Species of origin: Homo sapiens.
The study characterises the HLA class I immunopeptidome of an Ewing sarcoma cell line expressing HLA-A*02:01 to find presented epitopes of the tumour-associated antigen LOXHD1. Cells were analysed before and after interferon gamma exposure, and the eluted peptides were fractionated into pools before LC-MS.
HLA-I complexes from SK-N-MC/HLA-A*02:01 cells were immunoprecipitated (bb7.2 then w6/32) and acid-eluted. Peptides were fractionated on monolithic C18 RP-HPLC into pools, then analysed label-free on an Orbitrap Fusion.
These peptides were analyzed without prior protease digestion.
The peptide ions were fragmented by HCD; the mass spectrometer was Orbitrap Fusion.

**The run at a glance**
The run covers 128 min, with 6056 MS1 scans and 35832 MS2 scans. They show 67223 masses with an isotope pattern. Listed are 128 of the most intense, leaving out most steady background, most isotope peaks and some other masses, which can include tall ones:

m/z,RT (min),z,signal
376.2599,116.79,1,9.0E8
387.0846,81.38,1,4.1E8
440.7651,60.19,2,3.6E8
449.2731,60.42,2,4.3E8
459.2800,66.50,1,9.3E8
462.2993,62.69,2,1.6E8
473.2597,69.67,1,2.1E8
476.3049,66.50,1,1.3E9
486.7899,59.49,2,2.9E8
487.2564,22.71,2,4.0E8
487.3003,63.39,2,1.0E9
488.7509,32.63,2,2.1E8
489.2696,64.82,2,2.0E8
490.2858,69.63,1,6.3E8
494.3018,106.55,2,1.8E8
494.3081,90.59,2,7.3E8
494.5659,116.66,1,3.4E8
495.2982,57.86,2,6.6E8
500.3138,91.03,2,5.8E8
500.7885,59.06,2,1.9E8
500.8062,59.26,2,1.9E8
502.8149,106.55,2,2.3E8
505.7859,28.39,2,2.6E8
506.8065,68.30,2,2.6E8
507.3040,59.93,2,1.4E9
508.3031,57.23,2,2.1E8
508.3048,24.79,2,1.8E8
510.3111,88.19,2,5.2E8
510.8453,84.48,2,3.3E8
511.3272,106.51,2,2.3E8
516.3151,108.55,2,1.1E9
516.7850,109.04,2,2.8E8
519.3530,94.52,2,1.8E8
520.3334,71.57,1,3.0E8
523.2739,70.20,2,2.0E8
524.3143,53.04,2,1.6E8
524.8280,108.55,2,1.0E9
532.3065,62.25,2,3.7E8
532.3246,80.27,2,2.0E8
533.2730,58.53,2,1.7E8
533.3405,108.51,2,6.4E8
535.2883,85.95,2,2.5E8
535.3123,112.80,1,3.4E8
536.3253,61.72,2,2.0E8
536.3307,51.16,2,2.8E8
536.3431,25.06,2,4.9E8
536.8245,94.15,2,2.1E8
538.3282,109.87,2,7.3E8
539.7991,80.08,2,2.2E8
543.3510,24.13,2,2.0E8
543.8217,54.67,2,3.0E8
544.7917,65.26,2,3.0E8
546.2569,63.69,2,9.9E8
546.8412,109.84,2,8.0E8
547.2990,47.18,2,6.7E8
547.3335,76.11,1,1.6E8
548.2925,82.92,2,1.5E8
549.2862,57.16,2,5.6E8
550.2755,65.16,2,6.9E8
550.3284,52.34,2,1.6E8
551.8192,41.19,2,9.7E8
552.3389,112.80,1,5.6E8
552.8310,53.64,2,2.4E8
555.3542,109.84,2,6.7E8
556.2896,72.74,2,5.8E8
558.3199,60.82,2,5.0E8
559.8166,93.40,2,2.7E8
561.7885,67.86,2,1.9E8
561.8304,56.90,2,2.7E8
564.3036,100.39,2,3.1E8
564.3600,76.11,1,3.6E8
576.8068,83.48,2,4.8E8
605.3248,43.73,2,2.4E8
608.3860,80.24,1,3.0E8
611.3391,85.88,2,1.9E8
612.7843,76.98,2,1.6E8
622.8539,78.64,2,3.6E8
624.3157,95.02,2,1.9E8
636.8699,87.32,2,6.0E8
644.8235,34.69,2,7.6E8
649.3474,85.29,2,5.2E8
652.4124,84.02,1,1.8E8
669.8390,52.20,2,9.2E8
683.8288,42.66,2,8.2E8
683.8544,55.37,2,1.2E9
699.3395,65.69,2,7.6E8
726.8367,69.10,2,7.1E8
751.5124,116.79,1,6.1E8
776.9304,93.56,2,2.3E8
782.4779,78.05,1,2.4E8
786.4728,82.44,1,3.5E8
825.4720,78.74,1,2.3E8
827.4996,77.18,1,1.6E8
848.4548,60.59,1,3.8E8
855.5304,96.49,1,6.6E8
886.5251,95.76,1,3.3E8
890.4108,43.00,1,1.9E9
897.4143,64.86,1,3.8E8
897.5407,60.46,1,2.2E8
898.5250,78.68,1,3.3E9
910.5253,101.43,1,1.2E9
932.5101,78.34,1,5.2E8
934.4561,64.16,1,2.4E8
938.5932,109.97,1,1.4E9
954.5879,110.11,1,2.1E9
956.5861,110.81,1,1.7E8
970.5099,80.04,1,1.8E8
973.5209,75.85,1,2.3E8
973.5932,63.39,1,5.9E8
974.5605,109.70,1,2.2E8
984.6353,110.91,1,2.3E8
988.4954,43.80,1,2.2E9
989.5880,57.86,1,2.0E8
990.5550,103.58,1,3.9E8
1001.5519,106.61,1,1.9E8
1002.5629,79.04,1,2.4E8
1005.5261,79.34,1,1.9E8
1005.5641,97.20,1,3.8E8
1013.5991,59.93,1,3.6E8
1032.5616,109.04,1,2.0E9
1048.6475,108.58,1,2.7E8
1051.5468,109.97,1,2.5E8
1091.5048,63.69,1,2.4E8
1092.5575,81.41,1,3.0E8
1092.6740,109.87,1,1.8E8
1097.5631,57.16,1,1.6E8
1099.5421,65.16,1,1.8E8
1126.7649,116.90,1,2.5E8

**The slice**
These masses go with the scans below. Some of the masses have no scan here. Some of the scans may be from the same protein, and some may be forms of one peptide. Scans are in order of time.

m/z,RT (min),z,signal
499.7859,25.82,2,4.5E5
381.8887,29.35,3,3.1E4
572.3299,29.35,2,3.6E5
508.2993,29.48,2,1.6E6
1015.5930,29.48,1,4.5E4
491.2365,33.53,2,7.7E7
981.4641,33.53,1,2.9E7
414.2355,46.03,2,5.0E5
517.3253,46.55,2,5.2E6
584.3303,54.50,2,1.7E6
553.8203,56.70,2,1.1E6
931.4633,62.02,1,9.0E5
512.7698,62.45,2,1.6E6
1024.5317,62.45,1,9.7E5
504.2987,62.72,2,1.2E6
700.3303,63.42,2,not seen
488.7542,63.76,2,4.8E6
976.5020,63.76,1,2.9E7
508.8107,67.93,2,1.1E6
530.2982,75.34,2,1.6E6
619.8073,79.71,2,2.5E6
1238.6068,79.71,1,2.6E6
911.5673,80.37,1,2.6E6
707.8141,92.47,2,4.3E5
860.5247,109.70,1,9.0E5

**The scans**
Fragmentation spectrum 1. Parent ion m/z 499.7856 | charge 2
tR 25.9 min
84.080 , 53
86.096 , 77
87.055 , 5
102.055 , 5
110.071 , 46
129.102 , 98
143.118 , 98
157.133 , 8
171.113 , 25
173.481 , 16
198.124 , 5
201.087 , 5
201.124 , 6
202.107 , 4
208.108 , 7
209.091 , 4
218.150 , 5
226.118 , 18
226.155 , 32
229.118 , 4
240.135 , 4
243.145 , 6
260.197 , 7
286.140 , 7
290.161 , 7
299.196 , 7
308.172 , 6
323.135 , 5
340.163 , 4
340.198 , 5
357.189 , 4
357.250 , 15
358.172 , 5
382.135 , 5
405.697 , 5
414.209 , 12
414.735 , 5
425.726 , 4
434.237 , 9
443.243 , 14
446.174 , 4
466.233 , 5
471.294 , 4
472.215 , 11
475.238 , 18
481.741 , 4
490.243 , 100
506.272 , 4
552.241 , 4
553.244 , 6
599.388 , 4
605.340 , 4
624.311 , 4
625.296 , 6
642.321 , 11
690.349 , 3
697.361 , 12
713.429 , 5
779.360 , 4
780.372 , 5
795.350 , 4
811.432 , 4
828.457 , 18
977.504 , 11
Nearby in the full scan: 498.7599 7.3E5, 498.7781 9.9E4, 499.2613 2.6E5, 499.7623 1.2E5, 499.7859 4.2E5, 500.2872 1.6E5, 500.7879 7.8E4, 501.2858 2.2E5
Best hit: GLDNKNPKI - near certain, 99%
Source protein: Cytoskeleton-associated protein 5 (CKAP5, Q14008)
Marked peaks: 143.118 [a2], 86.096 [immonium L/I], 84.080 [immonium K-NH3], 171.113 [b2], 828.457 [y7], 357.250 [y3], 642.321 [b6], 472.215 [int. DNKN], 434.237 [b8^2], 286.140 [b3], 260.197 [y2], 625.296 [b6-NH3], 358.172 [int. DNK], 340.198 [int. KNP], 87.055 [immonium N], 713.429 [y6], 414.735 [y7^2], 357.189 [int. NKN], 811.432 [y7-NH3], 599.388 [y5], 624.311 [b6-H2O], 471.294 [y4], 425.726 [b8-NH3^2]

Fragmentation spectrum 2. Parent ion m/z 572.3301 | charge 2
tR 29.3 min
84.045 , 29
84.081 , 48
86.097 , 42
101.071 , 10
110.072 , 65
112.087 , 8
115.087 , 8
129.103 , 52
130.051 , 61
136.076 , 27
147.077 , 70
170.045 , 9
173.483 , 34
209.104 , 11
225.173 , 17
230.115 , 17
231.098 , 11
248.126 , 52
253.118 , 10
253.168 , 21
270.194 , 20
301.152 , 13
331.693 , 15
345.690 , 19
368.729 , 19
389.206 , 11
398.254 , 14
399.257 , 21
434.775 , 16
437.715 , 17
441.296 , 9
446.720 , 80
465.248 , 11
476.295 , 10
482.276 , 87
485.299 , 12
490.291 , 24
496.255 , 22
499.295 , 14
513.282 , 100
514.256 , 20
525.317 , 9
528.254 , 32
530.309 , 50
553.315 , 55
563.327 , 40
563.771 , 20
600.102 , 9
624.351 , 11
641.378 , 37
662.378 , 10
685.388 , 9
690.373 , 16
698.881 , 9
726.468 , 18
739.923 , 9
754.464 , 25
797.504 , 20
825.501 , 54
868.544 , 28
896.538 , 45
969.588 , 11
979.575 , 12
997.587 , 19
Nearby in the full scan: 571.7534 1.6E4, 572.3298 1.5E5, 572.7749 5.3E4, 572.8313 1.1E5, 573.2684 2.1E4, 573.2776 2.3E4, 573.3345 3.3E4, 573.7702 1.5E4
Best hit: RLQDKLAATQ - near certain, 99%
Source protein: Mitoregulin (MTLN, Q8NCU8)
Marked peaks: 513.282 [b4], 147.077 [y1], 130.051 [y1-NH3], 825.501 [b7], 248.126 [y2], 84.081 [immonium K-NH3], 896.538 [b8], 86.097 [immonium L/I], 563.327 [parent-H2O^2], 641.378 [b5], 84.045 [immonium Q-NH3], 868.544 [a8], 754.464 [b6], 490.291 [b9-H2O^2], 496.255 [b4-NH3], 253.168 [b2-NH3], 270.194 [b2], 797.504 [a7], 997.587 [b9], 368.729 [b6-H2O^2], 726.468 [a6], 230.115 [y2-H2O], 398.254 [b3], 499.295 [b9^2], 301.152 [y3-H2O], 979.575 [b9-H2O], 624.351 [b5-NH3], 969.588 [a9], 231.098 [y2-NH3], 101.071 [immonium Q], 112.087 [immonium R-NH3]

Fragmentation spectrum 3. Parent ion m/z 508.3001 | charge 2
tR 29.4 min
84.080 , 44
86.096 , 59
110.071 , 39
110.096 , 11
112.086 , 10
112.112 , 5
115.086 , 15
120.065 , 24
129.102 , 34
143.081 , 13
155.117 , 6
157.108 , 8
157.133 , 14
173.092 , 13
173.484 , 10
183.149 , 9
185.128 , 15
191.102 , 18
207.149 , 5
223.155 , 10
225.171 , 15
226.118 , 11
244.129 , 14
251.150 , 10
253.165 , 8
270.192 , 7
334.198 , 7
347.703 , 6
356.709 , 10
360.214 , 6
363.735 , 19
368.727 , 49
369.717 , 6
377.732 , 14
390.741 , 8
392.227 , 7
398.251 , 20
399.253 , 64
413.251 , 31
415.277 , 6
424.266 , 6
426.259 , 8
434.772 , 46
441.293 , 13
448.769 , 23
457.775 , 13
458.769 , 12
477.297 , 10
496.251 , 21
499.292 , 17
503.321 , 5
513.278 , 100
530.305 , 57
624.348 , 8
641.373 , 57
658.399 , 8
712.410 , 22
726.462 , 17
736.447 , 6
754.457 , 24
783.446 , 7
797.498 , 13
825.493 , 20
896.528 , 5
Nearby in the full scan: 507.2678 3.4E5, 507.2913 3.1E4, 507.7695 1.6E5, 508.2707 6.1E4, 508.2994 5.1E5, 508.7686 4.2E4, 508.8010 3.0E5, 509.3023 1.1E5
Relative to scan 2, this peptide measures about 128.06 Da lighter. Shared peaks include scan 2's b2, b3, b4, b5, b6, b7 and b8. Moved by the same mass: that scan's y2 to 120.065 (y1 here).
Best hit: RLQDKLAAT - near certain, 99%
Source protein: Mitoregulin (MTLN, Q8NCU8)
Marked peaks: 513.278 [b4], 86.096 [immonium L/I], 641.373 [b5], 368.727 [b6-H2O^2], 84.080 [immonium K-NH3], 413.251 [b7^2], 754.457 [b6], 120.065 [y1], 448.769 [b8^2], 496.251 [b4-NH3], 398.251 [b3], 825.493 [b7], 191.102 [y2], 499.292 [parent-H2O^2], 726.462 [a6], 185.128 [int. LA], 115.086 [int. AA-CO], 377.732 [b6^2], 244.129 [y3-H2O], 157.133 [int. LA-CO], 143.081 [int. AA], 173.092 [y2-H2O], 797.498 [a7], 112.086 [immonium R-NH3], 624.348 [b5-NH3], 253.165 [b2-NH3], 270.192 [b2], 736.447 [b6-H2O], 896.528 [b8], 503.321 [y5]

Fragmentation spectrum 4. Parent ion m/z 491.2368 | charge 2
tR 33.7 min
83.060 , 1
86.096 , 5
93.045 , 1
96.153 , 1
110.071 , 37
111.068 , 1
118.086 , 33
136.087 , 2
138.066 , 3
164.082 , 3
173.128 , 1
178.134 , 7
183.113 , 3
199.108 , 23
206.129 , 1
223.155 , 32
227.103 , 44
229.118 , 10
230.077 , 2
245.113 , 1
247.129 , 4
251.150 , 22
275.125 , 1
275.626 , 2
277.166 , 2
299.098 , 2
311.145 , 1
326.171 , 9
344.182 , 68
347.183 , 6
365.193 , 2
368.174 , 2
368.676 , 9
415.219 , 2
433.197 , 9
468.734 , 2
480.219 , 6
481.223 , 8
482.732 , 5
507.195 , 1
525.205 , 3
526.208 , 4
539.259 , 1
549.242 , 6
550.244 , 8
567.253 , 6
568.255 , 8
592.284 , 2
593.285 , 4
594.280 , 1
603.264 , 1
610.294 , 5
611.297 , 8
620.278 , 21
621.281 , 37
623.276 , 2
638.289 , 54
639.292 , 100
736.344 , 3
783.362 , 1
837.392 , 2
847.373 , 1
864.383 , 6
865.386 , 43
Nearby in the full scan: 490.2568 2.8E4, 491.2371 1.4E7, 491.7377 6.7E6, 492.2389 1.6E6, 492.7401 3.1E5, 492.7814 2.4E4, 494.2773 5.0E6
Best hit: HINDSAPEV - near certain, 99%
Source protein: Cytoskeleton-associated protein 5 (CKAP5, Q14008)
Marked peaks: 344.182 [y3], 638.289 [b6], 227.103 [int. PE], 110.071 [immonium H], 118.086 [y1], 223.155 [a2], 199.108 [int. PE-CO], 251.150 [b2], 620.278 [b6-H2O], 229.118 [y2-H2O], 326.171 [y3-H2O], 347.183 [b3-H2O], 864.383 [b8], 567.253 [b5], 480.219 [b4], 549.242 [b5-H2O], 86.096 [immonium L/I], 610.294 [a6], 247.129 [y2], 368.174 [b7^2], 230.077 [int. ND], 365.193 [b3], 415.219 [y4], 275.125 [b5-H2O^2], 539.259 [a5]

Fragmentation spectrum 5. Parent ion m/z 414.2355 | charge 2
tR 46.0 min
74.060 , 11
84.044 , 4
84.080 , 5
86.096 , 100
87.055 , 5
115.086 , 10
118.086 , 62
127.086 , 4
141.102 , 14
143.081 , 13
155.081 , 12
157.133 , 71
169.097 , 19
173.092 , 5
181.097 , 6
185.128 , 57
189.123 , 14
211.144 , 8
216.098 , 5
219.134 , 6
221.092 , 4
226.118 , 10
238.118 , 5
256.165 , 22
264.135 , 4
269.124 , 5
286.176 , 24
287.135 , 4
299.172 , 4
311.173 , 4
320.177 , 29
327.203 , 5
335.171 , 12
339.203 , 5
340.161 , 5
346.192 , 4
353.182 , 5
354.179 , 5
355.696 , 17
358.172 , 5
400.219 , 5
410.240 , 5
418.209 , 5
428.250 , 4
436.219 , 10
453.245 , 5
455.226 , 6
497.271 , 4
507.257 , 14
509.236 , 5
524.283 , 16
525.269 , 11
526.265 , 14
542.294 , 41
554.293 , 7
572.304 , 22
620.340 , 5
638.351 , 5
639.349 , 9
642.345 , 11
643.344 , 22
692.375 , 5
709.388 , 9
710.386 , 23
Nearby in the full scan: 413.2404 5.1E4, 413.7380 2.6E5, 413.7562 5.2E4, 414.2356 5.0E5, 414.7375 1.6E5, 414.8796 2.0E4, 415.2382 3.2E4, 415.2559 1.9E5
Best hit: ALAATNPAV - near certain, 99%
Source protein: Cytoskeleton-associated protein 5 (CKAP5, Q14008)
Marked peaks: 86.096 [immonium L/I], 157.133 [a2], 118.086 [y1], 185.128 [b2], 542.294 [b6], 286.176 [y3], 710.386 [b8], 256.165 [b3], 643.344 [y7], 572.304 [y6], 169.097 [int. PA], 524.283 [b6-H2O], 189.123 [y2], 141.102 [int. PA-CO], 143.081 [int. AA], 155.081 [int. AT-H2O], 525.269 [b6-NH3], 74.060 [immonium T], 115.086 [int. AA-CO], 639.349 [b7], 554.293 [y6-H2O], 87.055 [immonium N], 358.172 [int. AATN], 400.219 [y4], 173.092 [int. AT], 269.124 [int. ATN-H2O], 692.375 [b8-H2O], 216.098 [int. TN], 410.240 [b5-H2O], 327.203 [b4], 287.135 [int. ATN], 428.250 [b5]
Probably co-isolated: IAPGPTTAV, 2+, precursor 413.74. Ions: 339.203 [b4], 638.351 [b7], 642.345 [y7], 709.388 [b8]

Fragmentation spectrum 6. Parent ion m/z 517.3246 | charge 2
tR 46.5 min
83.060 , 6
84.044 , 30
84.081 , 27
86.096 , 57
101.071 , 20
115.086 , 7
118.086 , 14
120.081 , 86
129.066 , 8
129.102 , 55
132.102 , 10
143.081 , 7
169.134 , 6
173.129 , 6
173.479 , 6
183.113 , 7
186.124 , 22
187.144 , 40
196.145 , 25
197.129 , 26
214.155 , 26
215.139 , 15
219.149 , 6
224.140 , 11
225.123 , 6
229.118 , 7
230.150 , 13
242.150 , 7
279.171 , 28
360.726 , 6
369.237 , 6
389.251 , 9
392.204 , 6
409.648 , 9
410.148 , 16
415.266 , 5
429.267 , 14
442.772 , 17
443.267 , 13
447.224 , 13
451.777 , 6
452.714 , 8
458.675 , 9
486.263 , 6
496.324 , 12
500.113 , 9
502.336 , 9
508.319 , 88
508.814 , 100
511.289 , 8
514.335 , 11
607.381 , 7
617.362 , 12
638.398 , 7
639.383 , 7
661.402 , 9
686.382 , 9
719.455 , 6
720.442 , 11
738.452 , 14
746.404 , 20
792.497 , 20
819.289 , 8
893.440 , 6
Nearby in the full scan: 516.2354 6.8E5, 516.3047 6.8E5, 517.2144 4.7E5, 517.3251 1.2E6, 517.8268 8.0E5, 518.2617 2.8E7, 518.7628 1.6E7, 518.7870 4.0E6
Best hit: QLGKTKVFL - likely, 65% or QIGKTKVFL - long shot, 30%
Leucine and isoleucine cannot be told apart here.
Source protein: Unconventional myosin-X (MYO10, Q9HD67) (or a close relative)
Marked peaks under the best match: 508.814 [parent-NH3^2], 508.319 [parent-H2O^2], 120.081 [immonium F], 86.096 [immonium L/I], 84.044 [immonium Q-NH3], 279.171 [y2], 84.081 [immonium K-NH3], 214.155 [a2], 186.124 [int. GK], 101.071 [a1], 792.497 [y7], 442.772 [b8-H2O^2], 738.452 [b7-NH3], 230.150 [int. KT], 443.267 [b8-NH3^2], 224.140 [b2-H2O], 132.102 [y1], 511.289 [b5-NH3], 607.381 [y5], 639.383 [b6-NH3], 242.150 [b2], 638.398 [b6-H2O], 451.777 [b8^2], 369.237 [b7-H2O^2], 225.123 [b2-NH3], 415.266 [int. GKTK]
Probably co-isolated: AAM(ox)EDLTRL, 2+, precursor 518.26. Ions: 143.081 [b2], 389.251 [y3], 502.336 [y4], 617.362 [y5], 746.404 [y6], 893.440 [y7]

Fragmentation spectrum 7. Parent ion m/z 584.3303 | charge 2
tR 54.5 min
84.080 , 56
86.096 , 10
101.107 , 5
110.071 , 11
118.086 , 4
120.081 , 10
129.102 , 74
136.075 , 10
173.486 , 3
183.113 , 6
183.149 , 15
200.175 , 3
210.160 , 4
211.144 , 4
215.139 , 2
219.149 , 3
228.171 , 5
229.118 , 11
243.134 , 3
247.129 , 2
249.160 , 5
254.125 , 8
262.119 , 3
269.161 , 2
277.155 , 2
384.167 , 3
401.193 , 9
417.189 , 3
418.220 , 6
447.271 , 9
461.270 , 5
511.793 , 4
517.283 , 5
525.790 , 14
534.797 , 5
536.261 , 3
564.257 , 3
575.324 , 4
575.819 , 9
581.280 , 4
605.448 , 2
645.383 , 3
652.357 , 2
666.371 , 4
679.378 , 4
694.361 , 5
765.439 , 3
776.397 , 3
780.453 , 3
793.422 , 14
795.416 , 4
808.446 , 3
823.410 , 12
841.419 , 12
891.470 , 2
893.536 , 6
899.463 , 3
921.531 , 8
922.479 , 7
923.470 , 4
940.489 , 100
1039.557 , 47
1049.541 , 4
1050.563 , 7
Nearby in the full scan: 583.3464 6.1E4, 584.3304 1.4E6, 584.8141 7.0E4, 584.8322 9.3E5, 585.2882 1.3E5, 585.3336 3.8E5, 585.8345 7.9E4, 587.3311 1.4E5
Best hit: KVFNRYLEV - near certain, 99%
Source protein: Serine/threonine-protein phosphatase 2A activator (PTPA, Q15257)
Marked peaks: 940.489 [y7], 84.080 [immonium K-NH3], 1039.557 [y8], 525.790 [b8^2], 793.422 [y6], 229.118 [y2-H2O], 86.096 [immonium L/I], 136.075 [immonium Y], 120.081 [immonium F], 575.819 [parent-NH3^2], 921.531 [b7], 922.479 [y7-H2O], 418.220 [int. FNR], 893.536 [a7], 249.160 [int. YL-CO], 461.270 [b7^2], 228.171 [b2], 101.107 [a1], 118.086 [y1], 210.160 [b2-H2O], 679.378 [y5], 923.470 [y7-NH3], 581.280 [int. FNRY], 211.144 [b2-NH3], 575.324 [parent-H2O^2], 645.383 [b5], 808.446 [b6], 243.134 [int. LE], 776.397 [y6-NH3], 262.119 [int. FN], 200.175 [a2], 780.453 [a6], 247.129 [y2], 277.155 [int. YL], 215.139 [int. LE-CO]

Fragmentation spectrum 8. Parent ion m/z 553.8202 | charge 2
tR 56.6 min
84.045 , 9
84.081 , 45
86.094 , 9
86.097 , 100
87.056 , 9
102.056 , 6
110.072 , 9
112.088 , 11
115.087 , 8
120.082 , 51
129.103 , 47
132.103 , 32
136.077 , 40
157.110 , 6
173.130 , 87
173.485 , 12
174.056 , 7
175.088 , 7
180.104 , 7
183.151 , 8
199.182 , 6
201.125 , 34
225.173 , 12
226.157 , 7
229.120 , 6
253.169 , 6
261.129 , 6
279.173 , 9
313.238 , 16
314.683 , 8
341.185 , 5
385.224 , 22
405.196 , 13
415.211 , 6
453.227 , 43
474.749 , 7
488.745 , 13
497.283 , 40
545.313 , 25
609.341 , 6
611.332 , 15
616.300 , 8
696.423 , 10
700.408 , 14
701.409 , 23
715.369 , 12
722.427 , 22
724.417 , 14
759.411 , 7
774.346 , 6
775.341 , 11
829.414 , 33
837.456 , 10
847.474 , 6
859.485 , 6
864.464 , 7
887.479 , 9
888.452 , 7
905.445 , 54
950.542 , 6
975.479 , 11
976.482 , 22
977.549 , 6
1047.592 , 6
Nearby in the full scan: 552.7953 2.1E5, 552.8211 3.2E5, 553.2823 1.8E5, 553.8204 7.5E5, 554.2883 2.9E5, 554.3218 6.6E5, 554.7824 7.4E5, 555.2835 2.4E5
Best hit: RLDSRLYAL - near certain, 99%
Source protein: Ubiquitin thioesterase ZRANB1 (ZRANB1, Q9UGI0)
Marked peaks: 86.097 [immonium L/I], 136.077 [immonium Y], 132.103 [y1], 545.313 [parent-NH3^2], 722.427 [y6], 385.224 [b3], 611.332 [b5-NH3], 724.417 [b6-NH3], 112.088 [immonium R-NH3], 837.456 [y7], 887.479 [b7-NH3], 314.683 [b5^2], 253.169 [b2-NH3], 950.542 [y8]

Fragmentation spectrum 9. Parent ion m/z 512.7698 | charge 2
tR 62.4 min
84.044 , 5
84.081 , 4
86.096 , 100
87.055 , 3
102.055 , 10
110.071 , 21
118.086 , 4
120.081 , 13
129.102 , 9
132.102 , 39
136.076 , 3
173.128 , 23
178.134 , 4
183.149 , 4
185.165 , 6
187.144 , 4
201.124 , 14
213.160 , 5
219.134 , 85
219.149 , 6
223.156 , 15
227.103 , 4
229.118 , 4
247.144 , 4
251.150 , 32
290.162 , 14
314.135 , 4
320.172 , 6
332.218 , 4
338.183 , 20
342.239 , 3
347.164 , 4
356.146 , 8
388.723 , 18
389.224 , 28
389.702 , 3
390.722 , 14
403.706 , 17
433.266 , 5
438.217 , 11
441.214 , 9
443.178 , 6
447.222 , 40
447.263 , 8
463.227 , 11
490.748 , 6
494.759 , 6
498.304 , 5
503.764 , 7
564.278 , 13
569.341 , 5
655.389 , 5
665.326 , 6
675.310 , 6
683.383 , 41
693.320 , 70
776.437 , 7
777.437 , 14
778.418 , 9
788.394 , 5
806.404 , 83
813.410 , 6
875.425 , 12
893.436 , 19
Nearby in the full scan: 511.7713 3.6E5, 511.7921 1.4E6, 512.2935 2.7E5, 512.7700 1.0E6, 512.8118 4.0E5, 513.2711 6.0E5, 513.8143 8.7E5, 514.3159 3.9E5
Best hit: HLSPEEISL - near certain, 99%
Source protein: Nuclear envelope integral membrane protein 2 (NEMP2, A6NFY4)
Marked peaks: 86.096 [immonium L/I], 219.134 [y2], 806.404 [b7], 693.320 [b6], 447.222 [b8^2], 132.102 [y1], 251.150 [b2], 110.071 [immonium H], 338.183 [b3], 893.436 [b8], 403.706 [b7^2], 223.156 [a2], 201.124 [y2-H2O], 564.278 [b5], 875.425 [b8-H2O], 438.217 [b8-H2O^2], 102.055 [immonium E], 356.146 [int. PEE], 503.764 [parent-H2O^2], 675.310 [b6-H2O], 665.326 [a6], 443.178 [int. SPEE], 320.172 [b3-H2O], 788.394 [b7-H2O], 84.044 [immonium E-H2O], 332.218 [y3], 347.164 [b6^2], 227.103 [int. PE], 314.135 [int. SPE]

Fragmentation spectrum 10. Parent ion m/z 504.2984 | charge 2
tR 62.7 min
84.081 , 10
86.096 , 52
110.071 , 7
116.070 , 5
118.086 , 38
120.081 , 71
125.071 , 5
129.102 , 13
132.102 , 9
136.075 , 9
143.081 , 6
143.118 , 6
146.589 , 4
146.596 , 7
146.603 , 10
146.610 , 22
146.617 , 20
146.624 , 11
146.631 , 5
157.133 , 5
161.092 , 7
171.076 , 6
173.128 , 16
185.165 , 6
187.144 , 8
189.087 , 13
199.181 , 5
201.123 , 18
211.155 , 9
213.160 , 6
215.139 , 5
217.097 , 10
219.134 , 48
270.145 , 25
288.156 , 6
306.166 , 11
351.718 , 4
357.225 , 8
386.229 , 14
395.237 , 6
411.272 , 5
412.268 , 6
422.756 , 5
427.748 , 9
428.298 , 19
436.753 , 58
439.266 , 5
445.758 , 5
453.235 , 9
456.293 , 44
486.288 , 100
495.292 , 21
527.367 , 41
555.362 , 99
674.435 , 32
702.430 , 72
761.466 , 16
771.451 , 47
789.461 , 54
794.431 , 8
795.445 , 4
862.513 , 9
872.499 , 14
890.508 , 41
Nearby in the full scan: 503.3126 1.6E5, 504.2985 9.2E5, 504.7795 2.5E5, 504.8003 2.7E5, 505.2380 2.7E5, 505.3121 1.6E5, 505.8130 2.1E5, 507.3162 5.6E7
Best hit: RVTVVFSTV - near certain, 99%
Source protein: Actin-related protein 2/3 complex subunit 2 (ARPC2, O15144)
Marked peaks: 555.362 [b5], 702.430 [b6], 120.081 [immonium F], 436.753 [b8-H2O^2], 789.461 [b7], 219.134 [y2], 771.451 [b7-H2O], 456.293 [b4], 527.367 [a5], 890.508 [b8], 118.086 [y1], 674.435 [a6], 495.292 [parent-H2O^2], 428.298 [a4], 201.123 [y2-H2O], 761.466 [a7], 872.499 [b8-H2O], 386.229 [b7-H2O^2], 189.087 [int. ST], 306.166 [y3], 453.235 [y4], 862.513 [a8], 357.225 [b3], 161.092 [int. ST-CO], 395.237 [b7^2], 171.076 [int. ST-H2O], 288.156 [y3-H2O], 439.266 [b4-NH3], 445.758 [b8^2], 351.718 [b6^2]

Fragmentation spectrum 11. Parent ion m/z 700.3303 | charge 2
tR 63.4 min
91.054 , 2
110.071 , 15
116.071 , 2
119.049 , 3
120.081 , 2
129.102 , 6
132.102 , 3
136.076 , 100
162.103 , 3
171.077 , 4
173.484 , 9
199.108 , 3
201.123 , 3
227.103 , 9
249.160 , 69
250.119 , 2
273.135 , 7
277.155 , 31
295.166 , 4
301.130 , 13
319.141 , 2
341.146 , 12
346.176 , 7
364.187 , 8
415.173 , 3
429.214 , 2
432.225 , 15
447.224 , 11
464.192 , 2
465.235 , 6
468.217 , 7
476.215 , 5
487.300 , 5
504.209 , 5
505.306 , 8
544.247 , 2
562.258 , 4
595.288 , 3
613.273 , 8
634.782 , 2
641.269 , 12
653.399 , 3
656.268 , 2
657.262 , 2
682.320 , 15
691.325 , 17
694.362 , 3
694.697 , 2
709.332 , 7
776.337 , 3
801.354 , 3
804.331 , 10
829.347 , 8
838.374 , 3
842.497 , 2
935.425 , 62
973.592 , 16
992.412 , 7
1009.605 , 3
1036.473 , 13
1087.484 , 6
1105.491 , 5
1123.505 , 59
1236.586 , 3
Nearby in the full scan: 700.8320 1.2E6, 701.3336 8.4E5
Best hit: YLSTPENYHYL - near certain, 99%
Source protein: Unconventional myosin-X (MYO10, Q9HD67)
Marked peaks: 136.076 [immonium Y], 249.160 [a2], 935.425 [y7], 1123.505 [y9], 277.155 [b2], 691.325 [b6], 432.225 [y3], 110.071 [immonium H], 301.130 [int. YH], 1036.473 [y8], 341.146 [int. PEN], 641.269 [int. PENYH], 447.224 [b4-H2O], 804.331 [int. PENYHY], 227.103 [int. PE], 364.187 [b3], 709.332 [y5], 273.135 [int. YH-CO], 468.217 [y7^2], 346.176 [b3-H2O], 1087.484 [b9-H2O], 465.235 [b4], 504.209 [int. PENY], 1105.491 [b9], 295.166 [y2], 562.258 [y9^2], 415.173 [int. NYH], 199.108 [int. TP], 595.288 [y4], 1236.586 [y10], 838.374 [y6], 201.123 [int. LS], 132.102 [y1], 464.192 [int. YHY], 634.782 [b10^2], 544.247 [b9-H2O^2]

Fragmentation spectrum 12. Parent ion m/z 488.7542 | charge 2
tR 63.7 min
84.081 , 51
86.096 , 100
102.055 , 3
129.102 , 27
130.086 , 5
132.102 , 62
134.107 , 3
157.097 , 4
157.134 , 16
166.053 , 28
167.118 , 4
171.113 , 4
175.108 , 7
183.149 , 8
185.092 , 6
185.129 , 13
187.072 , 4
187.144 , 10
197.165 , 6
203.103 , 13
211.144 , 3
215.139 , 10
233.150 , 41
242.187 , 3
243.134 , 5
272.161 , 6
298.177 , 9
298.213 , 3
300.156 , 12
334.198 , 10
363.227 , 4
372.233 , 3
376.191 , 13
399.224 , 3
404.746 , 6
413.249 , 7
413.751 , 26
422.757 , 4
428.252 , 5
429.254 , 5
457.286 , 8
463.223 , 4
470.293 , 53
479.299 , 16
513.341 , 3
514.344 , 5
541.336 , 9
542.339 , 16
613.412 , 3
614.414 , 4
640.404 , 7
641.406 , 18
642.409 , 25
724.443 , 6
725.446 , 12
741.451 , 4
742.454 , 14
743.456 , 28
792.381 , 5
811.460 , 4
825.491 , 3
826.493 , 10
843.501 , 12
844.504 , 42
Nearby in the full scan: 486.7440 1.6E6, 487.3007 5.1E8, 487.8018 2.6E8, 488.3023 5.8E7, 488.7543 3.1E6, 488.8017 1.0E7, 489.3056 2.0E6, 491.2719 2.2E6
Best hit: AILESSPIM(ox) - near certain, 99%
Source protein: Unconventional myosin-X (MYO10, Q9HD67)
Marked peaks: 86.096 [immonium L/I], 166.053 [y1], 157.134 [a2], 185.129 [b2], 376.191 [y3], 215.139 [y2-CH4SO], 298.177 [int. SPI], 792.381 [y7], 811.460 [b8], 463.223 [y4], 167.118 [b2-H2O], 298.213 [b3], 102.055 [immonium E], 399.224 [y4-CH4SO]
Probably co-isolated: KLGEIVTTI, 2+, precursor 487.30. Ions: 132.102 [y1], 233.150 [y2], 242.187 [b2], 334.198 [y3], 428.252 [b4], 541.336 [b5], 640.404 [b6], 741.451 [b7]

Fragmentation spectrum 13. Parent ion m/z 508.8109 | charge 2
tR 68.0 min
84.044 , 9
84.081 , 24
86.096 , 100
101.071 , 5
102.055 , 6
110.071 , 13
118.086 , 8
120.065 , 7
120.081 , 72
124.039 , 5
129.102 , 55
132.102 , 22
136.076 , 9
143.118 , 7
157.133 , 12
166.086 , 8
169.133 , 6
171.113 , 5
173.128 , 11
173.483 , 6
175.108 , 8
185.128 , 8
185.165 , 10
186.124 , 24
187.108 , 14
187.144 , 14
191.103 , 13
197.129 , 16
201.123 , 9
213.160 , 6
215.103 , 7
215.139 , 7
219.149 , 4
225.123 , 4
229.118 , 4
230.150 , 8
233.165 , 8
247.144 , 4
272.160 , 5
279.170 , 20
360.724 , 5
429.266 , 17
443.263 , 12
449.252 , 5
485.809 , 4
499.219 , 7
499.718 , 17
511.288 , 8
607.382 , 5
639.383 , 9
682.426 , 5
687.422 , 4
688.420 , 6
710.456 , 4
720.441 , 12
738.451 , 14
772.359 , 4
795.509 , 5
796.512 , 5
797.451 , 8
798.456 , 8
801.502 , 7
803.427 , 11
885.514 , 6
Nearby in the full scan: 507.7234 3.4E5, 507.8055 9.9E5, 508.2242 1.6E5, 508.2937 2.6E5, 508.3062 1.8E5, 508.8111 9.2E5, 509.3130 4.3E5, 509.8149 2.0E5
Best hit: (pyro)-QLGKTKVFL - likely, 70% or (pyro)-QIGKTKVFL - long shot, 30%
Leucine and isoleucine cannot be told apart here.
Source protein: Unconventional myosin-X (MYO10, Q9HD67) (or a close relative)
Marked peaks under the best match: 86.096 [immonium L/I], 120.081 [immonium F], 186.124 [int. GK], 84.081 [immonium K-NH3], 132.102 [y1], 279.170 [y2], 197.129 [a2], 738.451 [b7], 443.263 [b8^2], 720.441 [b7-H2O], 84.044 [a1], 639.383 [b6], 511.288 [b5], 230.150 [int. KT], 143.118 [int. LG-CO], 885.514 [b8], 607.382 [y5], 360.724 [b7-H2O^2], 171.113 [int. LG], 101.071 [immonium Q], 247.144 [b5-H2O^2], 710.456 [a7], 225.123 [b2]

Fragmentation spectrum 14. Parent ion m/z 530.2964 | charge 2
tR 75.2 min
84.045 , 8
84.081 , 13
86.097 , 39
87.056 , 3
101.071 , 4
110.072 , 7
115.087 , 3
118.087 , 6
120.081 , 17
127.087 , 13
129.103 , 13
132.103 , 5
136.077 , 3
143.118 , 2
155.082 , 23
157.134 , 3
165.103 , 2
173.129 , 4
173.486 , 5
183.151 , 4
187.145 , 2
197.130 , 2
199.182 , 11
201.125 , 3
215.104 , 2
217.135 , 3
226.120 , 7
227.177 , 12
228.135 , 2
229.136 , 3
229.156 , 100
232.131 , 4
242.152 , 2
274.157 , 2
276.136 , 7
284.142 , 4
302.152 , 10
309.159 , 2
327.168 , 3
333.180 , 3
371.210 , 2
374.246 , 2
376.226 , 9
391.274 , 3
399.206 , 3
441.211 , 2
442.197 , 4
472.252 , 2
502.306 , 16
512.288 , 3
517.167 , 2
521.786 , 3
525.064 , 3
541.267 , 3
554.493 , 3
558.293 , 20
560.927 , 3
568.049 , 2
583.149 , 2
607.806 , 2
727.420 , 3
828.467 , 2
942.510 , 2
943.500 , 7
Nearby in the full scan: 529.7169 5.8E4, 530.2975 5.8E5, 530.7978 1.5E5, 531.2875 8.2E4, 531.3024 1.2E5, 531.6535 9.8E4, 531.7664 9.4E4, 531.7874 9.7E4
Best hit: ILFQPQTNV - near certain, 99%
Source protein: Protein transport protein Sec24D (SEC24D, O94855)
Marked peaks: 86.097 [immonium L/I], 558.293 [y5], 120.081 [immonium F], 502.306 [b4], 227.177 [b2], 199.182 [a2], 84.045 [immonium Q-NH3], 118.087 [y1], 101.071 [immonium Q], 232.131 [y2], 87.056 [immonium N], 521.786 [parent-NH3^2], 541.267 [y5-NH3], 727.420 [b6], 333.180 [y3], 327.168 [int. PQT], 828.467 [b7], 374.246 [b3], 215.104 [y2-NH3], 309.159 [int. PQT-H2O], 942.510 [b8], 441.211 [int. PQTN]

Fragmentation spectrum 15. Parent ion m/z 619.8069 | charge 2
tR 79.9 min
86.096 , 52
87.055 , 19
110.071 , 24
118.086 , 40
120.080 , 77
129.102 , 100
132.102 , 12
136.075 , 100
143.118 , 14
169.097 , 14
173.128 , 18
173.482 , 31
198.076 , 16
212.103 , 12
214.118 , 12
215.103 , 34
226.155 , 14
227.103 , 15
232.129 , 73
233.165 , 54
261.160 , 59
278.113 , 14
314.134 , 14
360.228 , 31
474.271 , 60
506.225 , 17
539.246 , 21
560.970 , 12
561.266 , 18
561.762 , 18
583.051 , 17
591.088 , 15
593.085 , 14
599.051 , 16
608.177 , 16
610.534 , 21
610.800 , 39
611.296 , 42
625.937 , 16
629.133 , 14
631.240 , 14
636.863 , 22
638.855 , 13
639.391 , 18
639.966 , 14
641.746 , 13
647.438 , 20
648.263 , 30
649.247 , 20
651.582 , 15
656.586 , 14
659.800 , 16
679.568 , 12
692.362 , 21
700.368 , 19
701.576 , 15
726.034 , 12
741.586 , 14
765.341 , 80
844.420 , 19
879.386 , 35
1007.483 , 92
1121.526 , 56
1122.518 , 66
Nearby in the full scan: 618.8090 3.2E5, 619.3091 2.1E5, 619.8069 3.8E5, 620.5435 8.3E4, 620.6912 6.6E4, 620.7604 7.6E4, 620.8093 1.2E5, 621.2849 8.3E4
Best hit: FLVNPESGYNV - near certain, 99%
Source protein: Actin-related protein 2/3 complex subunit 2 (ARPC2, O15144)
Marked peaks: 136.075 [immonium Y], 1007.483 [b9], 765.341 [y7], 120.080 [immonium F], 232.129 [y2], 474.271 [b4], 261.160 [b2], 1121.526 [b10], 233.165 [a2], 86.096 [immonium L/I], 611.296 [parent-NH3^2], 118.086 [y1], 610.800 [parent-H2O^2], 879.386 [y8], 215.103 [y2-NH3], 360.228 [b3], 648.263 [int. PESGYN], 539.246 [y5], 700.368 [b6], 844.420 [b8], 87.055 [immonium N], 227.103 [int. PE], 278.113 [int. YN], 314.134 [int. PES], 214.118 [y2-H2O], 212.103 [int. NP]

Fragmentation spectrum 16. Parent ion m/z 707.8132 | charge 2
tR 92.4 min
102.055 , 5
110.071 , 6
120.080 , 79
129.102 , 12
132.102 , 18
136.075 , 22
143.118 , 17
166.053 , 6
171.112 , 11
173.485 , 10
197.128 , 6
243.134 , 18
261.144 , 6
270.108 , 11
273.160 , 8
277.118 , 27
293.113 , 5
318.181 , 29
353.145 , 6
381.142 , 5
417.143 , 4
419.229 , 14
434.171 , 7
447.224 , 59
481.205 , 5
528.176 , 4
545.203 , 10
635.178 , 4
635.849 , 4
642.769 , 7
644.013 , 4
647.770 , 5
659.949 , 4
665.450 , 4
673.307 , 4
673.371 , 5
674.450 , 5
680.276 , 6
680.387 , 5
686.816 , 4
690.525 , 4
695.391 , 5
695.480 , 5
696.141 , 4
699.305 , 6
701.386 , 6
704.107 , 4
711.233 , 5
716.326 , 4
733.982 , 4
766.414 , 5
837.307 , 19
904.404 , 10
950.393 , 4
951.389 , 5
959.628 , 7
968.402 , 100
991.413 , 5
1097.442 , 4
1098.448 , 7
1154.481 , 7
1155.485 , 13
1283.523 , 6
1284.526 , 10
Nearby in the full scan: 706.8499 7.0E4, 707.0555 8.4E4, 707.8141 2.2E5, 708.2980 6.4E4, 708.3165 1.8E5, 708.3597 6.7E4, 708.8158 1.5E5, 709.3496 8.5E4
Best hit: GLFEPGDM(ox)QYEL - near certain, 99%
Source protein: Alkaline phosphatase, tissue-nonspecific isozyme (ALPL, P05186)
Marked peaks: 968.402 [y8], 120.080 [immonium F], 447.224 [b4], 318.181 [b3], 277.118 [int. FE], 136.075 [immonium Y], 243.134 [y2-H2O], 132.102 [y1], 143.118 [a2], 419.229 [a4], 171.112 [b2], 270.108 [int. PGD], 904.404 [y8-CH4SO], 545.203 [int. PGDM(ox)Q], 1154.481 [b10], 699.305 [y5], 261.144 [y2], 1283.523 [b11], 991.413 [b9], 102.055 [immonium E], 293.113 [int. YE], 951.389 [y8-H2O+i], 950.393 [y8-H2O], 1097.442 [y9], 716.326 [b7], 417.143 [int. PGDM(ox)]

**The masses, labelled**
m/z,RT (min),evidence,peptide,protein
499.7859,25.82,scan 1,GLDNKNPKI,CKAP5
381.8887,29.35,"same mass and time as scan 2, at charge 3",RLQDKLAATQ,MTLN
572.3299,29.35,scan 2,RLQDKLAATQ,MTLN
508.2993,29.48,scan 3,RLQDKLAAT,MTLN
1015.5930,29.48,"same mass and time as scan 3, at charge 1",RLQDKLAAT,MTLN
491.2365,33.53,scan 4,HINDSAPEV,CKAP5
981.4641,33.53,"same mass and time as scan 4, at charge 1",HINDSAPEV,CKAP5
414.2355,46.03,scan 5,ALAATNPAV,CKAP5
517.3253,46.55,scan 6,QLGKTKVFL (I or L uncertain),MYO10 (or a close relative)
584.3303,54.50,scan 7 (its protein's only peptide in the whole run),KVFNRYLEV,PTPA (rests on one peptide)
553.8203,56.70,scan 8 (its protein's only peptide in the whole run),RLDSRLYAL,ZRANB1 (rests on one peptide)
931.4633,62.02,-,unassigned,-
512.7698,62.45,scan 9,HLSPEEISL,NEMP2
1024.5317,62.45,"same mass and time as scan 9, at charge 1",HLSPEEISL,NEMP2
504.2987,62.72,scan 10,RVTVVFSTV,ARPC2
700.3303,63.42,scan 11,YLSTPENYHYL,MYO10
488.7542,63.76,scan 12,AILESSPIM(ox),MYO10
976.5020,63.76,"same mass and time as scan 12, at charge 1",AILESSPIM(ox),MYO10
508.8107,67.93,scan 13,(pyro)-QLGKTKVFL (I or L uncertain),MYO10 (or a close relative)
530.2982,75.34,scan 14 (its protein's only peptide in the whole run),ILFQPQTNV,SEC24D (rests on one peptide)
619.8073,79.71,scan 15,FLVNPESGYNV,ARPC2
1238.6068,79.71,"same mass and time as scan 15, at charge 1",FLVNPESGYNV,ARPC2
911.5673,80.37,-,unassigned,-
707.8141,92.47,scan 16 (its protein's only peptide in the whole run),GLFEPGDM(ox)QYEL,ALPL (rests on one peptide)
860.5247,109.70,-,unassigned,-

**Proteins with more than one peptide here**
- Scans 1, 4 and 5: 3 peptides of Cytoskeleton-associated protein 5 (CKAP5, Q14008). These scans cover residues 132-140, 447-455 and 763-771 of its 2032 residues.
- Scans 2 and 3: 2 peptides of Mitoregulin (MTLN, Q8NCU8). These scans cover residues 41-50 of its 56 residues.
- Scans 6, 11, 12 and 13: 3 peptides of Unconventional myosin-X (MYO10, Q9HD67). These scans cover residues 196-204, 279-289 and 718-726 of its 2058 residues. 1 of the peptides could also come from a close relative.
- Scans 10 and 15: 2 peptides of Actin-related protein 2/3 complex subunit 2 (ARPC2, O15144). These scans cover residues 83-93 and 160-168 of its 300 residues.